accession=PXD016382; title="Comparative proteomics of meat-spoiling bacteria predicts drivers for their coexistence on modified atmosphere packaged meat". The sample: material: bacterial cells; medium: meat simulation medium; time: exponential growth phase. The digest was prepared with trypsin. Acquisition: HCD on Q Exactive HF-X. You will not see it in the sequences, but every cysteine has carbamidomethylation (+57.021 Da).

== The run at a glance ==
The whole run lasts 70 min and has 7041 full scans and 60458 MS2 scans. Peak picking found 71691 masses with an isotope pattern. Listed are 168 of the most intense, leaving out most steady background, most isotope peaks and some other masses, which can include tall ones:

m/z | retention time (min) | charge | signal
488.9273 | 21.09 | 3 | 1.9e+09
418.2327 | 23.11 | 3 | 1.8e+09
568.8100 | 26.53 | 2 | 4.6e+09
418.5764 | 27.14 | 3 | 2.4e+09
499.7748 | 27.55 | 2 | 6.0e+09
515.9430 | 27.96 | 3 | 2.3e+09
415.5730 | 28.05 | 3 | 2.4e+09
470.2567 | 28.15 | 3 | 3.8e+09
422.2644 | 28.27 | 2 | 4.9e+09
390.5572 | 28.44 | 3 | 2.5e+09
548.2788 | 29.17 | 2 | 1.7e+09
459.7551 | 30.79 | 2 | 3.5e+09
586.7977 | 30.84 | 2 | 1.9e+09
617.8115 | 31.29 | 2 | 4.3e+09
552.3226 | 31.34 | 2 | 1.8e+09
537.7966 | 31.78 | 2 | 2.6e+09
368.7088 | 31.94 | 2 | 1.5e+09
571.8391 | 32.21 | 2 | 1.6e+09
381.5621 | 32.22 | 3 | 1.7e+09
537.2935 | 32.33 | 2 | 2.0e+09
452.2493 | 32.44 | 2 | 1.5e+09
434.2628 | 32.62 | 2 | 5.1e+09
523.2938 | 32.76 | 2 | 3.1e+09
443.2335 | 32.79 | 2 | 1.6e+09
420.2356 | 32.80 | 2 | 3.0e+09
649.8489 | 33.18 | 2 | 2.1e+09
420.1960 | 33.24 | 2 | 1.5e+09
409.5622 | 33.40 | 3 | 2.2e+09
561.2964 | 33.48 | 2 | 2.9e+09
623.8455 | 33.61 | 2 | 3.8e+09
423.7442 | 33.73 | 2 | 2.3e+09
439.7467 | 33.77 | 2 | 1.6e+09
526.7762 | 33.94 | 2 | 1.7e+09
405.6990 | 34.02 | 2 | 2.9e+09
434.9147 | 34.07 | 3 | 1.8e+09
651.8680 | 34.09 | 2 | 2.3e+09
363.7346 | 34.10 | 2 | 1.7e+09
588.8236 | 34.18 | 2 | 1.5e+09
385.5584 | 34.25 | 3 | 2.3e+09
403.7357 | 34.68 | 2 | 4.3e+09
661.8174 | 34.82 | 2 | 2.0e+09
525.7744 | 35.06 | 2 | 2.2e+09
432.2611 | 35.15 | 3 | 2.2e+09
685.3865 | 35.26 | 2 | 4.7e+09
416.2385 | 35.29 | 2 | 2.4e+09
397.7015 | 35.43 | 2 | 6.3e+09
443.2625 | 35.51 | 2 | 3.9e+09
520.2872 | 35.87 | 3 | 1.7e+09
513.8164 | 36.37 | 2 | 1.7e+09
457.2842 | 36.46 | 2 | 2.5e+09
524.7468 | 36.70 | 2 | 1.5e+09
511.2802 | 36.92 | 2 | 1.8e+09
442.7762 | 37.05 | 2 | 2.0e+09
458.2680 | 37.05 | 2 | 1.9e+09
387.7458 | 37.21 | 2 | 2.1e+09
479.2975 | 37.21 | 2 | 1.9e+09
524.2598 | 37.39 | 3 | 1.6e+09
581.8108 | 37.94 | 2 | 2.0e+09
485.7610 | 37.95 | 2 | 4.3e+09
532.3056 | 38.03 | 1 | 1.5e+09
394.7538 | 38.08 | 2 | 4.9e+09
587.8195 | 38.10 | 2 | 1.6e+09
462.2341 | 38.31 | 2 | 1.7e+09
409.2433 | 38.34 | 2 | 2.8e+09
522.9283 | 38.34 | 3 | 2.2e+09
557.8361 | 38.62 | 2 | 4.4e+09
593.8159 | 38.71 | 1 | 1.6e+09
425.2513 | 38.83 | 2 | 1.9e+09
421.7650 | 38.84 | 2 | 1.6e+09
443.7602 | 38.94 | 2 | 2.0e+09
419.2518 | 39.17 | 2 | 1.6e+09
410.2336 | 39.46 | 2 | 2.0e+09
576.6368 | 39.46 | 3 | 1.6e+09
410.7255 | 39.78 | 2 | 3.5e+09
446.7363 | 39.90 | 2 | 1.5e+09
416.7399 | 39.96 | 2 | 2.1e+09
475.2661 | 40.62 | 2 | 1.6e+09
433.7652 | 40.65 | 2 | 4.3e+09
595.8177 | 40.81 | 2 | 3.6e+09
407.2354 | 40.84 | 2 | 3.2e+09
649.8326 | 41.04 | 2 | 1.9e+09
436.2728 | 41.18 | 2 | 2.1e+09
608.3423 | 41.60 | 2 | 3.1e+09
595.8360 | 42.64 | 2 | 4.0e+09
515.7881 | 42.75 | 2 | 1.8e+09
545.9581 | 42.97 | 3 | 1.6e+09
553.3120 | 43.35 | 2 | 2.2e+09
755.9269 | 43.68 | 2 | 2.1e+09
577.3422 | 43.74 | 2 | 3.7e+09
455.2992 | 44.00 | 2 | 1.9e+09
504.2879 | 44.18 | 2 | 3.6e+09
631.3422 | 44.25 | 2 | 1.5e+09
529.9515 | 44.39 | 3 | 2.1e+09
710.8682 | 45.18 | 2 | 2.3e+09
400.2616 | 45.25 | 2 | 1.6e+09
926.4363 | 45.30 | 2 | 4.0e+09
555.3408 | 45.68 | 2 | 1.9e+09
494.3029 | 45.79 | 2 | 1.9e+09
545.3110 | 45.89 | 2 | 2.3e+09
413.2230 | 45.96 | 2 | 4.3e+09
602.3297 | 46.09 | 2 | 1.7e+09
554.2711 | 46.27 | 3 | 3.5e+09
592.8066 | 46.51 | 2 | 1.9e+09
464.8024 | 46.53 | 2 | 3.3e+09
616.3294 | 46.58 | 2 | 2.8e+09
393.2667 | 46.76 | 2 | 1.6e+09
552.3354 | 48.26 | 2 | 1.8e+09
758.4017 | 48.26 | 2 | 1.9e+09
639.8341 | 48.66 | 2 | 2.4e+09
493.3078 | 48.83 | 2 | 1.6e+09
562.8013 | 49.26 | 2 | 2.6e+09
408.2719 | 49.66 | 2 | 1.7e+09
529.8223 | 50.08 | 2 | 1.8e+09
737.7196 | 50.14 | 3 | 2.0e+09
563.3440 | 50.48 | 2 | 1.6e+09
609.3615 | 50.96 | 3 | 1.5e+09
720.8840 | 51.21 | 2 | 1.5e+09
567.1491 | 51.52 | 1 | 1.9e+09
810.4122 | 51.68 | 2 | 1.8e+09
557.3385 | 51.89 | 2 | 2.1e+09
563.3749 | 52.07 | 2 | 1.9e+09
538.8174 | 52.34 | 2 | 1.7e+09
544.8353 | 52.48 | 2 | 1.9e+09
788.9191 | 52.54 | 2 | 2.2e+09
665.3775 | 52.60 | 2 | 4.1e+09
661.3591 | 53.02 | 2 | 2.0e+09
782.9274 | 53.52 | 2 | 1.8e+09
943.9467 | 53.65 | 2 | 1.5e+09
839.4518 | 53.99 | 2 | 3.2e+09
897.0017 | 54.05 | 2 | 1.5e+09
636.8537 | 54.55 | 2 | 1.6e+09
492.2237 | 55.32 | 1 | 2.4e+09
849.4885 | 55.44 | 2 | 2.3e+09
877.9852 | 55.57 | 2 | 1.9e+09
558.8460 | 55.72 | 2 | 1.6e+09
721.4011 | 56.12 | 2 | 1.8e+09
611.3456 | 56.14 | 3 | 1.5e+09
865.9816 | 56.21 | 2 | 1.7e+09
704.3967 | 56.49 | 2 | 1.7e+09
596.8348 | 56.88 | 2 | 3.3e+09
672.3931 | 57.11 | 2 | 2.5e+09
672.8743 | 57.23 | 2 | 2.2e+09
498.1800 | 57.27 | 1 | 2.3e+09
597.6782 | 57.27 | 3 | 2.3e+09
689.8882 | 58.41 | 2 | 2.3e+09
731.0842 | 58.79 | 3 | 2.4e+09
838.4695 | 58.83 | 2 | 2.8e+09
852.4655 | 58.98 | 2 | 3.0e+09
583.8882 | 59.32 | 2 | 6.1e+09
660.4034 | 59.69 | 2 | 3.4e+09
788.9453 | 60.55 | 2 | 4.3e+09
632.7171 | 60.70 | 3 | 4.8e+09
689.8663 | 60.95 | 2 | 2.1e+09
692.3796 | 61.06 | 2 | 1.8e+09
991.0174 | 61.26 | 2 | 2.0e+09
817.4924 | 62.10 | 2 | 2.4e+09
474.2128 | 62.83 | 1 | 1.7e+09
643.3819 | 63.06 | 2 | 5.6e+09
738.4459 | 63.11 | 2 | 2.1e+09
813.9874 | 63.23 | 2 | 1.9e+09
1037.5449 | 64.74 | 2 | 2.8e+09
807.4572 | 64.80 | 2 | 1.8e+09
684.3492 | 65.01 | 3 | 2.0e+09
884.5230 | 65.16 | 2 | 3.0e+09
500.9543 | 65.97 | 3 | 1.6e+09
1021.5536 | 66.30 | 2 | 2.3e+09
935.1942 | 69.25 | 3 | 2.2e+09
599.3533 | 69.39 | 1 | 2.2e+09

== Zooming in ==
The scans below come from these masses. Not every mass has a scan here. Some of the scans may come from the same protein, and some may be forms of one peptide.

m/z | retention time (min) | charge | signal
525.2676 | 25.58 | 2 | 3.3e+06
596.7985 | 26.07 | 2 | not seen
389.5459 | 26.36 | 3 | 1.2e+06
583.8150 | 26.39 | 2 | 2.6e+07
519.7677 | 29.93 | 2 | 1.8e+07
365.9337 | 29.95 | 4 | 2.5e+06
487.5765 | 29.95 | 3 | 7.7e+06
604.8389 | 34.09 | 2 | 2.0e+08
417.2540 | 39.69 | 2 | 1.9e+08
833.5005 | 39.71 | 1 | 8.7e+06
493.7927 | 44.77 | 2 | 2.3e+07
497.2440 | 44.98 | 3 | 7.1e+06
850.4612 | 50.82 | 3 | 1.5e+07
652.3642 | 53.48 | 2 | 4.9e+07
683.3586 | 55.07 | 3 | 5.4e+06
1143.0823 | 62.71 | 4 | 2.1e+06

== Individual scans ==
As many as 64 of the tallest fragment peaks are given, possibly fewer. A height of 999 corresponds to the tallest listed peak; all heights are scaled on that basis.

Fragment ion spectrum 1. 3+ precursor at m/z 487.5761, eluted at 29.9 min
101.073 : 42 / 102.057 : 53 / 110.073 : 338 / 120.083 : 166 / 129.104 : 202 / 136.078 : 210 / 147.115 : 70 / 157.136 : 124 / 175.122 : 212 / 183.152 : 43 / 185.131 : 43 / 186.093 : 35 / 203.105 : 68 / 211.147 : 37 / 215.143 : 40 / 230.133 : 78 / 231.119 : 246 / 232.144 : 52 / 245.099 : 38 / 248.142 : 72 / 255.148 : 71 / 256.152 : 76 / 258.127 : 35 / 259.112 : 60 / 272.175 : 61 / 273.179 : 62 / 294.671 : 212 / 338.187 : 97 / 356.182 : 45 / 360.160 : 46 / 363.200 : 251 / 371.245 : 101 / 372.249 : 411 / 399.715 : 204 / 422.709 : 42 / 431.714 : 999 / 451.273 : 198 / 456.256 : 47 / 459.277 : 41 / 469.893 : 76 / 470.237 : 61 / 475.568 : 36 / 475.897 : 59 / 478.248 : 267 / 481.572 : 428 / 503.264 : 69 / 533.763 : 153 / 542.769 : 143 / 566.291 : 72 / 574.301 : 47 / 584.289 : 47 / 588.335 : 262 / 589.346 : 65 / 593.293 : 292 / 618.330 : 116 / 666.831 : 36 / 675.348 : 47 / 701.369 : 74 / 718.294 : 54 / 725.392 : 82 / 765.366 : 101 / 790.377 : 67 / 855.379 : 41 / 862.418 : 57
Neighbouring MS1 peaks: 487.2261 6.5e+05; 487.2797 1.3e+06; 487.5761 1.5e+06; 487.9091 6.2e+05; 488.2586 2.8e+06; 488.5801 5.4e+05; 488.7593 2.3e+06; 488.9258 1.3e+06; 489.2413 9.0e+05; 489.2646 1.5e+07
Annotation: [(175.122, "y1+ +R"), (338.187, "y2+ +Y"), (451.273, "y3+ +L"), (588.335, "y4+ +H"), (294.671, "y4++"), (725.392, "y5+ +H"), (363.200, "y5++"), (478.248, "y7++ +TE"), (542.769, "y8++ +E"), (593.293, "y9++ +T"), (666.831, "y10++ +F"), (533.763, "y8-H2O++"), (584.289, "y9-H2O++"), (258.127, "b2-H2O+"), (259.112, "b2-NH3+"), (360.160, "b3-NH3+"), (855.379, "b7-H2O+"), (101.073, "a1+"), (248.142, "a2+"), (481.572, "precursor-H2O+++"), (102.057, "Imm-E"), (110.073, "Imm-H"), (120.083, "Imm-F"), (136.078, "Imm-Y")]
Top hit: QFTETEHHLYR 99%

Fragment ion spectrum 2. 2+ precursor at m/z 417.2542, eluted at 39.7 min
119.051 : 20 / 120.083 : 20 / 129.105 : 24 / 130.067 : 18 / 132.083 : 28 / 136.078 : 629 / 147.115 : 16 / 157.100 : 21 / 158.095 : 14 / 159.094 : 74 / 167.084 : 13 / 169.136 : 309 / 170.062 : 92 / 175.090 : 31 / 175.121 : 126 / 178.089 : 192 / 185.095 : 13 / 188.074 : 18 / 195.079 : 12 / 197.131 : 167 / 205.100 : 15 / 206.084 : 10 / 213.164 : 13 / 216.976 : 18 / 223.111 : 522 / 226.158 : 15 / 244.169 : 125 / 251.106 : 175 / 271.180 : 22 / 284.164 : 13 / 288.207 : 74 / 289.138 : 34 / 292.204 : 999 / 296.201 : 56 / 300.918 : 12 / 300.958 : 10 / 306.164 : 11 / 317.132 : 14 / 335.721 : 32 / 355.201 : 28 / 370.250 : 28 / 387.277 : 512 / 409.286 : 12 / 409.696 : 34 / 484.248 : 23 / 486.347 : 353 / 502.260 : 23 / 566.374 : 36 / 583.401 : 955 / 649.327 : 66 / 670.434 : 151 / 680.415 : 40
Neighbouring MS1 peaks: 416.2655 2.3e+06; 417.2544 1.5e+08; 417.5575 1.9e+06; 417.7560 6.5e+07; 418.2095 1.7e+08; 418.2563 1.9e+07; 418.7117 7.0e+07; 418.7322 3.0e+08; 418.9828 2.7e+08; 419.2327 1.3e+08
Annotation: [(175.121, "y1+ +R"), (288.207, "y2+ +L"), (387.277, "y3+ +V"), (486.347, "y4+ +V"), (583.401, "y5+ +P"), (292.204, "y5++"), (670.434, "y6+ +S"), (335.721, "y6++"), (251.106, "b2+ +YS"), (158.095, "y1-NH3+"), (271.180, "y2-NH3+"), (370.250, "y3-NH3+"), (566.374, "y5-NH3+"), (223.111, "a2+"), (157.100, "SP-CO internal"), (167.084, "SP-H2O internal"), (169.136, "PV-CO internal"), (185.095, "SP internal"), (197.131, "PV internal"), (213.164, "VL internal"), (284.164, "SPV internal"), (296.201, "PVV internal"), (409.286, "PVVL internal"), (136.078, "Imm-Y")]
Top hit: YSPVVLR 99%

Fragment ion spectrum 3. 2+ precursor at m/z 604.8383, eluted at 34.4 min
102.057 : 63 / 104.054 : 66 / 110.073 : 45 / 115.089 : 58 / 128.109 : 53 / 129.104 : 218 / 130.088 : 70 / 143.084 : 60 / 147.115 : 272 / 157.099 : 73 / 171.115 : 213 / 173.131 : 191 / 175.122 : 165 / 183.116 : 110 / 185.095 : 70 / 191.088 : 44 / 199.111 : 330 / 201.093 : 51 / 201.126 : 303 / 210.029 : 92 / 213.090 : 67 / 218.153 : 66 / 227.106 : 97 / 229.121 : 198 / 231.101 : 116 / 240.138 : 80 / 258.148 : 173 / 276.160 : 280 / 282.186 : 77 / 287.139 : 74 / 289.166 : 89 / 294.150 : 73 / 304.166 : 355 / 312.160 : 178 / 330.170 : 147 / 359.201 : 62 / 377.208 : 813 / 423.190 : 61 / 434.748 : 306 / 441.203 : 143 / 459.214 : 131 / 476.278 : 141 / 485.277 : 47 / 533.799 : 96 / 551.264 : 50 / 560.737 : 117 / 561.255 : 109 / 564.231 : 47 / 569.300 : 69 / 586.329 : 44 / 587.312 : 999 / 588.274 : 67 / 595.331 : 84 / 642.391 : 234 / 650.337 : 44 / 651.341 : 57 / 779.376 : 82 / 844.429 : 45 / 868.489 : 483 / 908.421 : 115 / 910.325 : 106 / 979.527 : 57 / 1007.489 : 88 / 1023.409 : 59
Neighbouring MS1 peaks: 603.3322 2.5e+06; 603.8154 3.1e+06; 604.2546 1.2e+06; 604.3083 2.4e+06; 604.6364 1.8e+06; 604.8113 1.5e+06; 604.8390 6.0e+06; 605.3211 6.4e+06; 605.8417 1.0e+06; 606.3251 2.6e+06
Annotation: [(147.115, "y1+ +K"), (218.153, "y2+ +A"), (642.391, "y6+"), (868.489, "y8+ +PE"), (434.748, "y8++"), (485.277, "y9++ +T"), (533.799, "y10++ +P"), (143.084, "b2+ +AA"), (240.138, "b3+ +P"), (129.104, "y1-H2O+"), (130.088, "y1-NH3+"), (201.126, "y2-NH3+"), (330.170, "y3-NH3+"), (115.089, "a2+"), (651.341, "PEPVVE internal"), (102.057, "Imm-E")]
Top hit: AAPTPEPVVEAK 99%

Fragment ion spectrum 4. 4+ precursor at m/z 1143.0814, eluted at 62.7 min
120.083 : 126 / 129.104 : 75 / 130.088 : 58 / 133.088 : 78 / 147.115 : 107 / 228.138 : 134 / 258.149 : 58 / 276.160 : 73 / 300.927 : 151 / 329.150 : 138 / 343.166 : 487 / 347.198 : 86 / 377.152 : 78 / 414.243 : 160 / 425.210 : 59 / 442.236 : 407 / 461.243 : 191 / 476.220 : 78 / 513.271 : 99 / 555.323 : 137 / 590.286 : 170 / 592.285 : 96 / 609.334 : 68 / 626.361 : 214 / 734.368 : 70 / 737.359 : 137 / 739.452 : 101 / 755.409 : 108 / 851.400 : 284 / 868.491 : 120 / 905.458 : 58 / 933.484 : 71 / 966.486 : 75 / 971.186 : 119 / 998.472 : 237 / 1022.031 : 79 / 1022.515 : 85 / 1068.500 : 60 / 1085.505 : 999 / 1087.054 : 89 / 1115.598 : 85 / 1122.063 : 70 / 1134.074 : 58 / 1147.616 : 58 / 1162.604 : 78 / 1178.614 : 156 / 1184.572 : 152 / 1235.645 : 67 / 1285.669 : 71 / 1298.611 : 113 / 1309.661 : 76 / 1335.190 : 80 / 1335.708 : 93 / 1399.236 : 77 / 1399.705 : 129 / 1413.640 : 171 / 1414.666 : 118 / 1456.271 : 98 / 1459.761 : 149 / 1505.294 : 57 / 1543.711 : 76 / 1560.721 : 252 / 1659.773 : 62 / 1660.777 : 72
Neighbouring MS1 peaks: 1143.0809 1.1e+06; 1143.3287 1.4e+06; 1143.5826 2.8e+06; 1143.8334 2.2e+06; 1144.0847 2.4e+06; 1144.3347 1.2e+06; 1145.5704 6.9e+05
Annotation: [(147.115, "y1+ +K"), (276.160, "y2+ +E"), (347.198, "y3+ +A"), (461.243, "y4+ +N"), (590.286, "y5+ +E"), (737.359, "y6+ +F"), (851.400, "y7+ +N"), (998.472, "y8+ +F"), (1085.505, "y9+ +S"), (1184.572, "y10+ +V"), (1298.611, "y11+ +N"), (1413.640, "y12+ +D"), (1560.721, "y13+ +F"), (1659.773, "y14+ +V"), (228.138, "b2+ +IN"), (343.166, "b3+ +D"), (442.236, "b4+ +V"), (555.323, "b5+ +L"), (626.361, "b6+ +A"), (739.452, "b7+ +L"), (868.491, "b8+ +E"), (1459.761, "b13+"), (1335.190, "b24++"), (1399.236, "b25++ +Q"), (1505.294, "b27++ +LV"), (129.104, "y1-H2O+"), (130.088, "y1-NH3+"), (258.149, "y2-H2O+"), (425.210, "b4-NH3+"), (609.334, "b6-NH3+"), (414.243, "a4+"), (329.150, "NDV internal"), (377.152, "FDN internal"), (476.220, "VFDN internal"), (592.285, "PEIHD internal"), (120.083, "Imm-F"), (1660.777, "y14+ isotope")]
Top hit: INDVLALEPEIHDPKQPQTTNSVEQLVFDNVSFNFENAEK 99%

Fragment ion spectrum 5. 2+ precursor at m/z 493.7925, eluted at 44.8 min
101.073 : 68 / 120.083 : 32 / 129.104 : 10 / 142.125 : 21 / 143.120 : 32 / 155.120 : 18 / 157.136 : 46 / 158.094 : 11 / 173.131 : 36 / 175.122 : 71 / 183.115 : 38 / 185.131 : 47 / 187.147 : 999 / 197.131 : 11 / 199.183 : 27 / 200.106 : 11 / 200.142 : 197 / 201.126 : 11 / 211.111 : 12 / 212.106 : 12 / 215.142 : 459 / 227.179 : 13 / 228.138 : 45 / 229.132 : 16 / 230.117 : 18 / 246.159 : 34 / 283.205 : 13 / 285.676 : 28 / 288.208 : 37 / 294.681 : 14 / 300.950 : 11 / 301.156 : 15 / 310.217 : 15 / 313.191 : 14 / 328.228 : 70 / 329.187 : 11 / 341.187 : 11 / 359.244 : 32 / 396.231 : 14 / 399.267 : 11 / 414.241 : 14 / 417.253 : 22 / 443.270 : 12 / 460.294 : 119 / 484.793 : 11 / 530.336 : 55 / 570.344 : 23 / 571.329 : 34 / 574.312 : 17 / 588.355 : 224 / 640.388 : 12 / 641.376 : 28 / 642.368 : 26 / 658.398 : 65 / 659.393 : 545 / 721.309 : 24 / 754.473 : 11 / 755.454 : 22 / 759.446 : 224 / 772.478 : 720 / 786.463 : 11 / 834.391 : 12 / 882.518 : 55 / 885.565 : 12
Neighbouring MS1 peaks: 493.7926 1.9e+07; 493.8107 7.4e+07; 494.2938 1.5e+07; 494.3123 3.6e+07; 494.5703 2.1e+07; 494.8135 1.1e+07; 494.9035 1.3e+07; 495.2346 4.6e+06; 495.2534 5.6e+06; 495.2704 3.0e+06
Annotation: [(175.122, "y1+ +R"), (288.208, "y2+ +L"), (417.253, "y3+ +E"), (530.336, "y4+ +L"), (658.398, "y5+ +Q"), (759.446, "y6+ +T"), (228.138, "b2+ +NL"), (329.187, "b3+ +T"), (158.094, "y1-NH3+"), (640.388, "y5-H2O+"), (641.376, "y5-NH3+"), (211.111, "b2-NH3+"), (200.142, "a2+"), (101.073, "Imm-Q")]
Top hit: NLTQLELR 99%
Probably co-isolated: TLLAQTLAR/2 at m/z 493.81, with b2+ 215.142, y2+ 246.159, b3+ 328.228, y3+ 359.244, b4+ 399.267, y4+ 460.294, y5+ 588.355, y6+ 659.393, y7+ 772.478, y8+ 885.565

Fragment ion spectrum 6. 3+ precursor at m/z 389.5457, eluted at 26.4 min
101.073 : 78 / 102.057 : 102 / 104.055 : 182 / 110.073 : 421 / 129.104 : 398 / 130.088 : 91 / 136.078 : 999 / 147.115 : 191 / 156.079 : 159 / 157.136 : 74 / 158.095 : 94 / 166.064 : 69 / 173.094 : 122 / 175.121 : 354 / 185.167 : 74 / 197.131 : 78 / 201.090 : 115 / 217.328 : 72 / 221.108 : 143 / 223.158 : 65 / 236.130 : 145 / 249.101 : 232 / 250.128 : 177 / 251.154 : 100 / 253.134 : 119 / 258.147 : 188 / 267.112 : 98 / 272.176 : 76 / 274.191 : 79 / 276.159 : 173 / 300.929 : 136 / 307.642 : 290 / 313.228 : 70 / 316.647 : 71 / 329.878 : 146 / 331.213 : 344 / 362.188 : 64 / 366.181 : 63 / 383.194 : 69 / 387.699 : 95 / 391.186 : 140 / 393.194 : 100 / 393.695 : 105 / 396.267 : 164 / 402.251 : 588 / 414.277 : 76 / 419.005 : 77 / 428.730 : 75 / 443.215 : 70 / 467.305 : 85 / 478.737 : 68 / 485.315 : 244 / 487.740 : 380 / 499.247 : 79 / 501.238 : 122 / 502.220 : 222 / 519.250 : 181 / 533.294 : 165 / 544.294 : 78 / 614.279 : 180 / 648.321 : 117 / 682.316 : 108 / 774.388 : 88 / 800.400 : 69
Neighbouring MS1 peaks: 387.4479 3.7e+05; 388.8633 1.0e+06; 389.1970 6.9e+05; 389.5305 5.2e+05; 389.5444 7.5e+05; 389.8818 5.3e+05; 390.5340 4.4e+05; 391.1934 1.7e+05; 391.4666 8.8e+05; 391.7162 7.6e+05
Annotation: [(147.115, "y1+ +K"), (276.159, "y2+ +E"), (391.186, "y3+ +D"), (519.250, "y4+ +Q"), (682.316, "y5+ +Y"), (313.228, "b3+ +KAL"), (414.277, "b4+ +T"), (485.315, "b5+ +A"), (129.104, "y1-H2O+"), (130.088, "y1-NH3+"), (258.147, "y2-H2O+"), (501.238, "y4-H2O+"), (502.220, "y4-NH3+"), (396.267, "b4-H2O+"), (467.305, "b5-H2O+"), (101.073, "Imm-Q"), (102.057, "Imm-E"), (136.078, "Imm-Y")]
Top hit: KALTAYQDEK 99%

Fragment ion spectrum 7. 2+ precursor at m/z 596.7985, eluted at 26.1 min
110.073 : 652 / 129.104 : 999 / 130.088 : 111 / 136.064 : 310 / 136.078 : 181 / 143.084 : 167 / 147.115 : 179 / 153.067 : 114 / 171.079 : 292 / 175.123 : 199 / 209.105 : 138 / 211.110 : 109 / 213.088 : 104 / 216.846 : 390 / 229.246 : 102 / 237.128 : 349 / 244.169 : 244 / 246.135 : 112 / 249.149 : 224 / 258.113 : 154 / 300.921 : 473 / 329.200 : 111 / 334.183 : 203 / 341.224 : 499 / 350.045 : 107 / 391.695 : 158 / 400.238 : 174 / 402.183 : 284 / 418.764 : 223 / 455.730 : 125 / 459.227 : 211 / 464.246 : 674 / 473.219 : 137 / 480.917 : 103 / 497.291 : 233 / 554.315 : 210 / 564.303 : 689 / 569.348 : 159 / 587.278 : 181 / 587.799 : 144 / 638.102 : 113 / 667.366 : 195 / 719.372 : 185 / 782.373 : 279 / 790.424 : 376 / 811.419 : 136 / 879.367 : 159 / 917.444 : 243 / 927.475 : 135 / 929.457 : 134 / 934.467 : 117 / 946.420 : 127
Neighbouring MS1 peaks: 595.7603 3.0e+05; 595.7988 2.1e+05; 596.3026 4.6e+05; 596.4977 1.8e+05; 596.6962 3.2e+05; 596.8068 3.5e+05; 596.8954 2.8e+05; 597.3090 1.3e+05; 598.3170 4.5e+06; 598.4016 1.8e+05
Annotation: no ion series assigned
Top hit: not identified

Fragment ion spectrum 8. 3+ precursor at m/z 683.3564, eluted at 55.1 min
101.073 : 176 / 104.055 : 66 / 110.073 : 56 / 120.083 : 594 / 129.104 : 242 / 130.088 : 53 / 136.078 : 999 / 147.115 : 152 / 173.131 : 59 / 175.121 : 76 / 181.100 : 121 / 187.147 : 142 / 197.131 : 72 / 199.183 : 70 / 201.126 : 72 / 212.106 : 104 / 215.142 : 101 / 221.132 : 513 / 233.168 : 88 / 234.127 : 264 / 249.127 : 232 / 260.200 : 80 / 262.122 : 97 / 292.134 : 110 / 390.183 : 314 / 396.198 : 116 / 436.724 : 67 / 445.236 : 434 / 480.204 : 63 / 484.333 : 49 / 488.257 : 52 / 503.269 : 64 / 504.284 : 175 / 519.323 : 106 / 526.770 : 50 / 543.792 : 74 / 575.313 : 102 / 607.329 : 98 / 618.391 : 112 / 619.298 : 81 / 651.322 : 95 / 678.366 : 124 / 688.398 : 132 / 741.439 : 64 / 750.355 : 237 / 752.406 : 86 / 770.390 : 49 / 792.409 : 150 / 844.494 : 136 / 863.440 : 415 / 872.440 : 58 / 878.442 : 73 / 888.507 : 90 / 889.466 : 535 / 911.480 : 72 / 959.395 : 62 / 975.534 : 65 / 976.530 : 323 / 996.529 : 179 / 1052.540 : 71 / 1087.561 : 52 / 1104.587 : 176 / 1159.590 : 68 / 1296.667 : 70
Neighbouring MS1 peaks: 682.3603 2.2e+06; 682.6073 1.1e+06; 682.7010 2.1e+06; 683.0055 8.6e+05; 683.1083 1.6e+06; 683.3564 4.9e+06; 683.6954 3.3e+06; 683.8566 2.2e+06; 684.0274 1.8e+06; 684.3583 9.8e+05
Annotation: [(147.115, "y1+ +K"), (607.329, "y5+"), (678.366, "y6+ +A"), (792.409, "y7+ +N"), (889.466, "y8+ +P"), (445.236, "y8++"), (1052.540, "y9+ +Y"), (526.770, "y9++"), (1296.667, "y11+ +PF"), (770.390, "y13++ +KD"), (249.127, "b2+ +TF"), (396.198, "b3+ +F"), (752.406, "b6+ +IKD"), (996.529, "b8+ +PF"), (1159.590, "b9+ +Y"), (129.104, "y1-H2O+"), (130.088, "y1-NH3+"), (872.440, "y8-NH3+"), (436.724, "y8-NH3++"), (221.132, "a2+"), (212.106, "PN internal"), (488.257, "KDPF internal"), (619.298, "PFYPN internal"), (101.073, "Imm-Q"), (120.083, "Imm-F"), (136.078, "Imm-Y")]
Top hit: TFFIKDPFYPNAGQQFK 99%
Probably co-isolated: YQEAQHSDIMGVLAEDIK/3 at m/z 683.01, with y2+ 260.200, b2+ 292.134, y5+ 575.313, y6+ 688.398, y8+ 844.494, b8+ 959.395, y9+ 975.534

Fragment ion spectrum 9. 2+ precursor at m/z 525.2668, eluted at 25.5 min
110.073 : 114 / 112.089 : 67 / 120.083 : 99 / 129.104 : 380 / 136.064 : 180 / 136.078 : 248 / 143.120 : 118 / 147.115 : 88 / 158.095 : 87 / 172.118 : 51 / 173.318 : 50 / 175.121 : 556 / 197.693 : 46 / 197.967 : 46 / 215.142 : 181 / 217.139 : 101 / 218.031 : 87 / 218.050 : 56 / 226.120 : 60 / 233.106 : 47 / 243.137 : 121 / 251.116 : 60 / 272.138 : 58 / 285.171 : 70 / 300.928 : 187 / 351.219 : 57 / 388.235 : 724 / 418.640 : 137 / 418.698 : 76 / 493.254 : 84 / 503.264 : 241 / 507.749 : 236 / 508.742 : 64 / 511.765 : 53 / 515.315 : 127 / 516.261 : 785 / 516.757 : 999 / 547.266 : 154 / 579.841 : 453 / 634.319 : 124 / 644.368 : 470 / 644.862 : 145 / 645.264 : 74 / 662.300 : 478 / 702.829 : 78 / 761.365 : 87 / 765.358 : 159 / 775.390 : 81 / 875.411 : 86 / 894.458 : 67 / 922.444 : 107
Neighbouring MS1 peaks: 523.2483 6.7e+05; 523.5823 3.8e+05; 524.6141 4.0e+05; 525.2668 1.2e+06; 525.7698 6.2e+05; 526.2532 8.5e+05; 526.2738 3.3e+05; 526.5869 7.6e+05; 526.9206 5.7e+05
Annotation: [(175.121, "y1+ +R"), (388.235, "y3+ +VN"), (503.264, "y4+ +D"), (765.358, "y6+ +FD"), (285.171, "b2+ +QR"), (547.266, "b4+ +FD"), (662.300, "b5+ +D"), (761.365, "b6+ +V"), (875.411, "b7+ +N"), (158.095, "y1-NH3+"), (272.138, "y2-NH3+"), (516.261, "precursor-H2O++"), (516.757, "precursor-NH3++"), (112.089, "Imm-R-NH3"), (120.083, "Imm-F")]
Top hit: QRFDDVNR 99%

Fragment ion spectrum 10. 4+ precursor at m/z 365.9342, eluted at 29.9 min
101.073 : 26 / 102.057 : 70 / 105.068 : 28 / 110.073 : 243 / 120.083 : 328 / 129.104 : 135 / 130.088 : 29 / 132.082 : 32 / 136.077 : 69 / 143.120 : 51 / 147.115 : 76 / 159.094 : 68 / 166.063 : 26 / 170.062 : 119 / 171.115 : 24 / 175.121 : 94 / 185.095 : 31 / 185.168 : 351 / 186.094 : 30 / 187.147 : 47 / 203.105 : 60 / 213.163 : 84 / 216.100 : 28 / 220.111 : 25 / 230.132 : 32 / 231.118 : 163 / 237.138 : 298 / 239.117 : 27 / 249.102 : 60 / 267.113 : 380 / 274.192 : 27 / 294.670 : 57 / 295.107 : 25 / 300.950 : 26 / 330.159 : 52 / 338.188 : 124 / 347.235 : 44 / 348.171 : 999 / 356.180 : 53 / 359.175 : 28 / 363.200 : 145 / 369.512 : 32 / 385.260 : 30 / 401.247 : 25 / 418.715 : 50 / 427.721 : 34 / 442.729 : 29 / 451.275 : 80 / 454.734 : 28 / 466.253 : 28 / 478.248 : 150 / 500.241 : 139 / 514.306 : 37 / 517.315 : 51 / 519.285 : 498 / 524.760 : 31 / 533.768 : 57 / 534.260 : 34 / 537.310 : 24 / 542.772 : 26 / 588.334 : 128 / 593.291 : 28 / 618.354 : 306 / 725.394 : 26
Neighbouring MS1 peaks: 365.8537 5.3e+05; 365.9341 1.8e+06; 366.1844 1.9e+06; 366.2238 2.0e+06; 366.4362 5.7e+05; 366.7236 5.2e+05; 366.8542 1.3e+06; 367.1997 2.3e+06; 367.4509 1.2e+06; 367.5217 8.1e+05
The same neutral mass as scan 1, at another charge and at about the same time. Shared peaks include scan 1's y3+, y4+, y4++, y5+, y5++, y7++, y8++ and y9++.
Annotation: [(175.121, "y1+ +R"), (338.188, "y2+ +Y"), (451.275, "y3+ +L"), (588.334, "y4+ +H"), (294.670, "y4++"), (725.394, "y5+ +H"), (363.200, "y5++"), (427.721, "y6++ +E"), (478.248, "y7++ +T"), (542.772, "y8++ +E"), (593.291, "y9++ +T"), (418.715, "y6-H2O++"), (533.768, "y8-H2O++"), (534.260, "y8-NH3++"), (359.175, "b3-H2O+"), (101.073, "a1+"), (102.057, "Imm-E"), (110.073, "Imm-H"), (120.083, "Imm-F"), (136.077, "Imm-Y")]
Top hit: QFTETEHHLYR 99%

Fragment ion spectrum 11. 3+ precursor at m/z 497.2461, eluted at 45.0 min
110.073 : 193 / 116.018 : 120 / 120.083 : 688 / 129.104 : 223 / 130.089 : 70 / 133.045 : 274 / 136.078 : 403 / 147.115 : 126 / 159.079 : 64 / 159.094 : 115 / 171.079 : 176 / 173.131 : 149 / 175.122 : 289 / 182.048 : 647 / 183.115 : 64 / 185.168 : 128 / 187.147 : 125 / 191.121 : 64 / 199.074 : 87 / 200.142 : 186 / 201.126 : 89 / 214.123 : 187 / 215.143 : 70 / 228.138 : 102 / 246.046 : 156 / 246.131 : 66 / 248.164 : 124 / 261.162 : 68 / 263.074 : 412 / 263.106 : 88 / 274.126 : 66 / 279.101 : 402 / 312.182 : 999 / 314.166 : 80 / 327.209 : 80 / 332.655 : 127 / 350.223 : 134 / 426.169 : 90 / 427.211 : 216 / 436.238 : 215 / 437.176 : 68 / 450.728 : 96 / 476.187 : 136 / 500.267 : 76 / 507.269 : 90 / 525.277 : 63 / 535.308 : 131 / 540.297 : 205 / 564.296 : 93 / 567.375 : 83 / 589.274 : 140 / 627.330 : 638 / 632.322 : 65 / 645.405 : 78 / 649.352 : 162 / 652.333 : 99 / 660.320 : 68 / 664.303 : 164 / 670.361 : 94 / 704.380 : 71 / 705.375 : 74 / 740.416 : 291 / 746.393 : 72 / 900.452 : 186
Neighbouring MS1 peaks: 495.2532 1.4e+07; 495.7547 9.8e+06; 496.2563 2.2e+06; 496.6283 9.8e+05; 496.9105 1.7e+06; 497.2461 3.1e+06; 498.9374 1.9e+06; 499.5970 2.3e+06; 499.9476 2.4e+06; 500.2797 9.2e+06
Annotation: [(175.122, "y1+ +R"), (312.182, "y2+ +H"), (427.211, "y3+ +D"), (540.297, "y4+ +I"), (627.330, "y5+ +S"), (314.166, "y5++"), (740.416, "y6+ +L"), (900.452, "y7+ +C"), (450.728, "y7++"), (507.269, "y8++ +L"), (564.296, "y9++ +N"), (263.074, "b2+ +DM[+15.9949]"), (476.187, "b4+ +VN"), (589.274, "b5+ +L"), (199.074, "b2-CH4SO+"), (525.277, "b5-CH4SO+"), (327.209, "VNL internal"), (110.073, "Imm-H"), (133.045, "Imm-C(cam)")]
Top hit: DM[+15.9949]VNLCLSIDHR via the M+1 peak 99%

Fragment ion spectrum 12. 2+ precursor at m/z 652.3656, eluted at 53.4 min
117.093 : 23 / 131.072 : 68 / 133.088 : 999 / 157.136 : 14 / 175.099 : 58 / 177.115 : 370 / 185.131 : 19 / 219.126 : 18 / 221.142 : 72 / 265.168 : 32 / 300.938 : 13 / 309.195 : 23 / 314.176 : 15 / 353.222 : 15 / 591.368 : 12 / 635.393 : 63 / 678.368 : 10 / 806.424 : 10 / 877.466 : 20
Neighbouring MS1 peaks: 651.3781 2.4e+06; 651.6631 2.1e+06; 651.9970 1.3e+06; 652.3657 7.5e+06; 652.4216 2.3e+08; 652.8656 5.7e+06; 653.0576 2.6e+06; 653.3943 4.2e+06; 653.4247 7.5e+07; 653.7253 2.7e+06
Annotation: [(678.368, "y6+"), (806.424, "y7+ +Q"), (877.466, "y8+ +A"), (185.131, "b2+ +AL"), (314.176, "b3+ +E"), (157.136, "a2+")]
Top hit: ALEIAQAADFVR 90%

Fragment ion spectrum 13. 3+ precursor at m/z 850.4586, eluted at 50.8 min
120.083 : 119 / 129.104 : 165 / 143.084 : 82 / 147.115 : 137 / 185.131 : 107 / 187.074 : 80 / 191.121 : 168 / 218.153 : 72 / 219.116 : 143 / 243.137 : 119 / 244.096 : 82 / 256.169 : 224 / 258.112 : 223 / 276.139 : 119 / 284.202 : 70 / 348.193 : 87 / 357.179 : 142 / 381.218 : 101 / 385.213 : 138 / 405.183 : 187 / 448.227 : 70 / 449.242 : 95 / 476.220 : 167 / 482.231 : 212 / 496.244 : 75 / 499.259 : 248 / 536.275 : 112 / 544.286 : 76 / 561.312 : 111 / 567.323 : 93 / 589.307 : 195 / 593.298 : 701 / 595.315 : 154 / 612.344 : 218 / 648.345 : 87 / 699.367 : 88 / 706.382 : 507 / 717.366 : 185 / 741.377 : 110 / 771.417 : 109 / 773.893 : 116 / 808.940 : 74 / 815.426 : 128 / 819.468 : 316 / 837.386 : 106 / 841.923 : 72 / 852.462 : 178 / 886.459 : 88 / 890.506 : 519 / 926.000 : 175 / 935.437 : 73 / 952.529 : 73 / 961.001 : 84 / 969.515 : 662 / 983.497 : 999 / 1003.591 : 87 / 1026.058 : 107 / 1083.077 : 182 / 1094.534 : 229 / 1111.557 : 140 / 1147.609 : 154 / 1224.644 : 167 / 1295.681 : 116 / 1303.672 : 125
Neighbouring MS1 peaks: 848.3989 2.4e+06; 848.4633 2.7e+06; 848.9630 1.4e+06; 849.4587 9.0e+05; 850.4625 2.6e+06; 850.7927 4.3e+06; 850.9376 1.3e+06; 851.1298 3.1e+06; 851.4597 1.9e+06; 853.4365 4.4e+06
Annotation: [(147.115, "y1+ +K"), (348.193, "y4+ +GSG"), (449.242, "y5+ +T"), (536.275, "y6+ +S"), (593.298, "y7+ +G"), (706.382, "y8+ +I"), (819.468, "y9+ +I"), (890.506, "y10+ +A"), (1003.591, "y11+ +I"), (808.940, "y17++"), (852.462, "y18++ +S"), (926.000, "y19++ +F"), (969.515, "y20++ +S"), (1026.058, "y21++ +I"), (1083.077, "y22++ +N"), (1147.609, "y23++ +E"), (143.084, "b2+ +AA"), (256.169, "b3+ +I"), (385.213, "b4+ +E"), (499.259, "b5+ +N"), (612.344, "b6+ +I"), (1303.672, "b13+"), (773.893, "b15++ +DQ"), (129.104, "y1-H2O+"), (961.001, "y20-NH3++"), (482.231, "b5-NH3+"), (595.315, "b6-NH3+"), (185.131, "AI internal"), (243.137, "IE internal"), (244.096, "EN internal"), (284.202, "IIG internal"), (357.179, "IEN internal"), (120.083, "Imm-F")]
Top hit: AAIENISFSANKGDQIAIIGSTGSGK 99%

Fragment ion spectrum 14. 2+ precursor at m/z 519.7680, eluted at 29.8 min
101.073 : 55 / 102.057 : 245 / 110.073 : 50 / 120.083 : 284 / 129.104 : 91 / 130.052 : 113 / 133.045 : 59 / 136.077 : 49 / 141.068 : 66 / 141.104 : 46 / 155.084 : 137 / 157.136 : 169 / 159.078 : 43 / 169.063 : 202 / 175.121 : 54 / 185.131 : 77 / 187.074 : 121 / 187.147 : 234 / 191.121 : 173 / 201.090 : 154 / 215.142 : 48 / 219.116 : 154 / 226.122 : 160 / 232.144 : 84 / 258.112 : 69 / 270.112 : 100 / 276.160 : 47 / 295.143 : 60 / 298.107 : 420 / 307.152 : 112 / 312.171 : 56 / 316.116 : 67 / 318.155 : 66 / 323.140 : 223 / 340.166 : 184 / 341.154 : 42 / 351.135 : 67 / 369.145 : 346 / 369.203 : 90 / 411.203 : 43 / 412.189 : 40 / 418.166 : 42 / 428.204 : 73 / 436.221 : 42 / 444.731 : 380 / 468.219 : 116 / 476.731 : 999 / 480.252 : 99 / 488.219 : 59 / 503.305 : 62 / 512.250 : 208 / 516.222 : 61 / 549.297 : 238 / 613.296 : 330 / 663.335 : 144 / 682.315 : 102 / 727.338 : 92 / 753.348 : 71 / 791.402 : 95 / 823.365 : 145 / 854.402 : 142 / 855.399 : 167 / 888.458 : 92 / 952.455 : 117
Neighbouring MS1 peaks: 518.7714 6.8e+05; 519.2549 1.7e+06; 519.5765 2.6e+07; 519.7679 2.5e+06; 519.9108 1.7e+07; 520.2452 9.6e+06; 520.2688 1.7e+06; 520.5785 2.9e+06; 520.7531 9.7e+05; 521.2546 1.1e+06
Relative to scan 6, this peptide measures about 128.09 Da lighter. The peaks in common include scan 6's y2+ and y5+. Moved by the same mass: scan 6's b3+ to 185.131 (b2+ here).
Annotation: [(276.160, "y2+ +EK"), (682.315, "y5+ +YQD"), (753.348, "y6+ +A"), (854.402, "y7+ +T"), (185.131, "b2+ +AL"), (129.104, "y1-H2O+"), (157.136, "a2+"), (101.073, "Imm-Q"), (102.057, "Imm-E"), (136.077, "Imm-Y")]
Top hit: ALTAYQDEK 90%
Probably co-isolated: EGEAFAPGANPM[+15.9949]HGR/3 at m/z 519.57, with y1+ 175.121, b2+ 187.074, y2+ 232.144, b3+ 316.116, y3+ 369.203, y5+ 613.296, y6+ 727.338, y8+ 855.399, y9+ 952.455

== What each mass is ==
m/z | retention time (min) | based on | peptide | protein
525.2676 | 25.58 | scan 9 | QRFDDVNR | ABC transporter ATP-binding protein (A0A1D2LNX3)
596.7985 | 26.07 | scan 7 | unknown | -
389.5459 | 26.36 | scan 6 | KALTAYQDEK | ABC transporter ATP-binding protein (A0A1D2LNX3)
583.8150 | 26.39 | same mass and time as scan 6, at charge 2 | KALTAYQDEK | ABC transporter ATP-binding protein (A0A1D2LNX3)
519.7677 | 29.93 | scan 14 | ALTAYQDEK | ABC transporter ATP-binding protein (A0A1D2LNX3)
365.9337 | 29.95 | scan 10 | QFTETEHHLYR | Putative HTH-type transcriptional regulator (A0A2X0Q182)
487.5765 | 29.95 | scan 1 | QFTETEHHLYR | Putative HTH-type transcriptional regulator (A0A2X0Q182)
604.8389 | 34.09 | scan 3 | AAPTPEPVVEAK | Dihydrolipoamide acetyltransferase component of pyruvate dehydrogenase complex (A0A1D2L7B2)
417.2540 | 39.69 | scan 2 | YSPVVLR | Dihydrolipoamide acetyltransferase component of pyruvate dehydrogenase complex (A0A1D2L7B2)
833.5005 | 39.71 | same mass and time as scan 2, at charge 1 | YSPVVLR | Dihydrolipoamide acetyltransferase component of pyruvate dehydrogenase complex (A0A1D2L7B2)
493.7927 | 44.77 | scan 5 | NLTQLELR | ABC transporter ATP-binding protein (A0A1D2LNX3)
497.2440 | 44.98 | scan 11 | DM[+15.9949]VNLCLSIDHR via the M+1 peak | Dihydrolipoamide acetyltransferase component of pyruvate dehydrogenase complex (A0A1D2L7B2)
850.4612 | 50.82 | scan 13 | AAIENISFSANKGDQIAIIGSTGSGK | ABC transporter ATP-binding protein (A0A1D2LNX3)
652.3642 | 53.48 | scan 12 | ALEIAQAADFVR | ABC transporter ATP-binding protein (A0A1D2LNX3)
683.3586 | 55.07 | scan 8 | TFFIKDPFYPNAGQQFK | Putative HTH-type transcriptional regulator (A0A2X0Q182)
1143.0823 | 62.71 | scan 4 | INDVLALEPEIHDPKQPQTTNSVEQLVFDNVSFNFENAEK | ABC transporter ATP-binding protein (A0A1D2LNX3)

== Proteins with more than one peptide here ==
- Scans 1, 8 and 10: 2 peptides of Putative HTH-type transcriptional regulator (BTBSAS_160007, A0A2X0Q182). These scans cover residues 10-20 and 141-157 of its 244 residues.
- Scans 2, 3 and 11: 3 peptides of Dihydrolipoamide acetyltransferase component of pyruvate dehydrogenase complex (CNY62_01960, A0A1D2L7B2). These scans cover residues 95-106, 126-132 and 390-401 of its 430 residues.
- Scans 4, 5, 6, 9, 12, 13 and 14: 7 peptides of ABC transporter ATP-binding protein (CNY62_03795, A0A1D2LNX3). These scans cover residues 216-223, 306-371, 398-405, 441-452 and 509-518 of its 574 residues.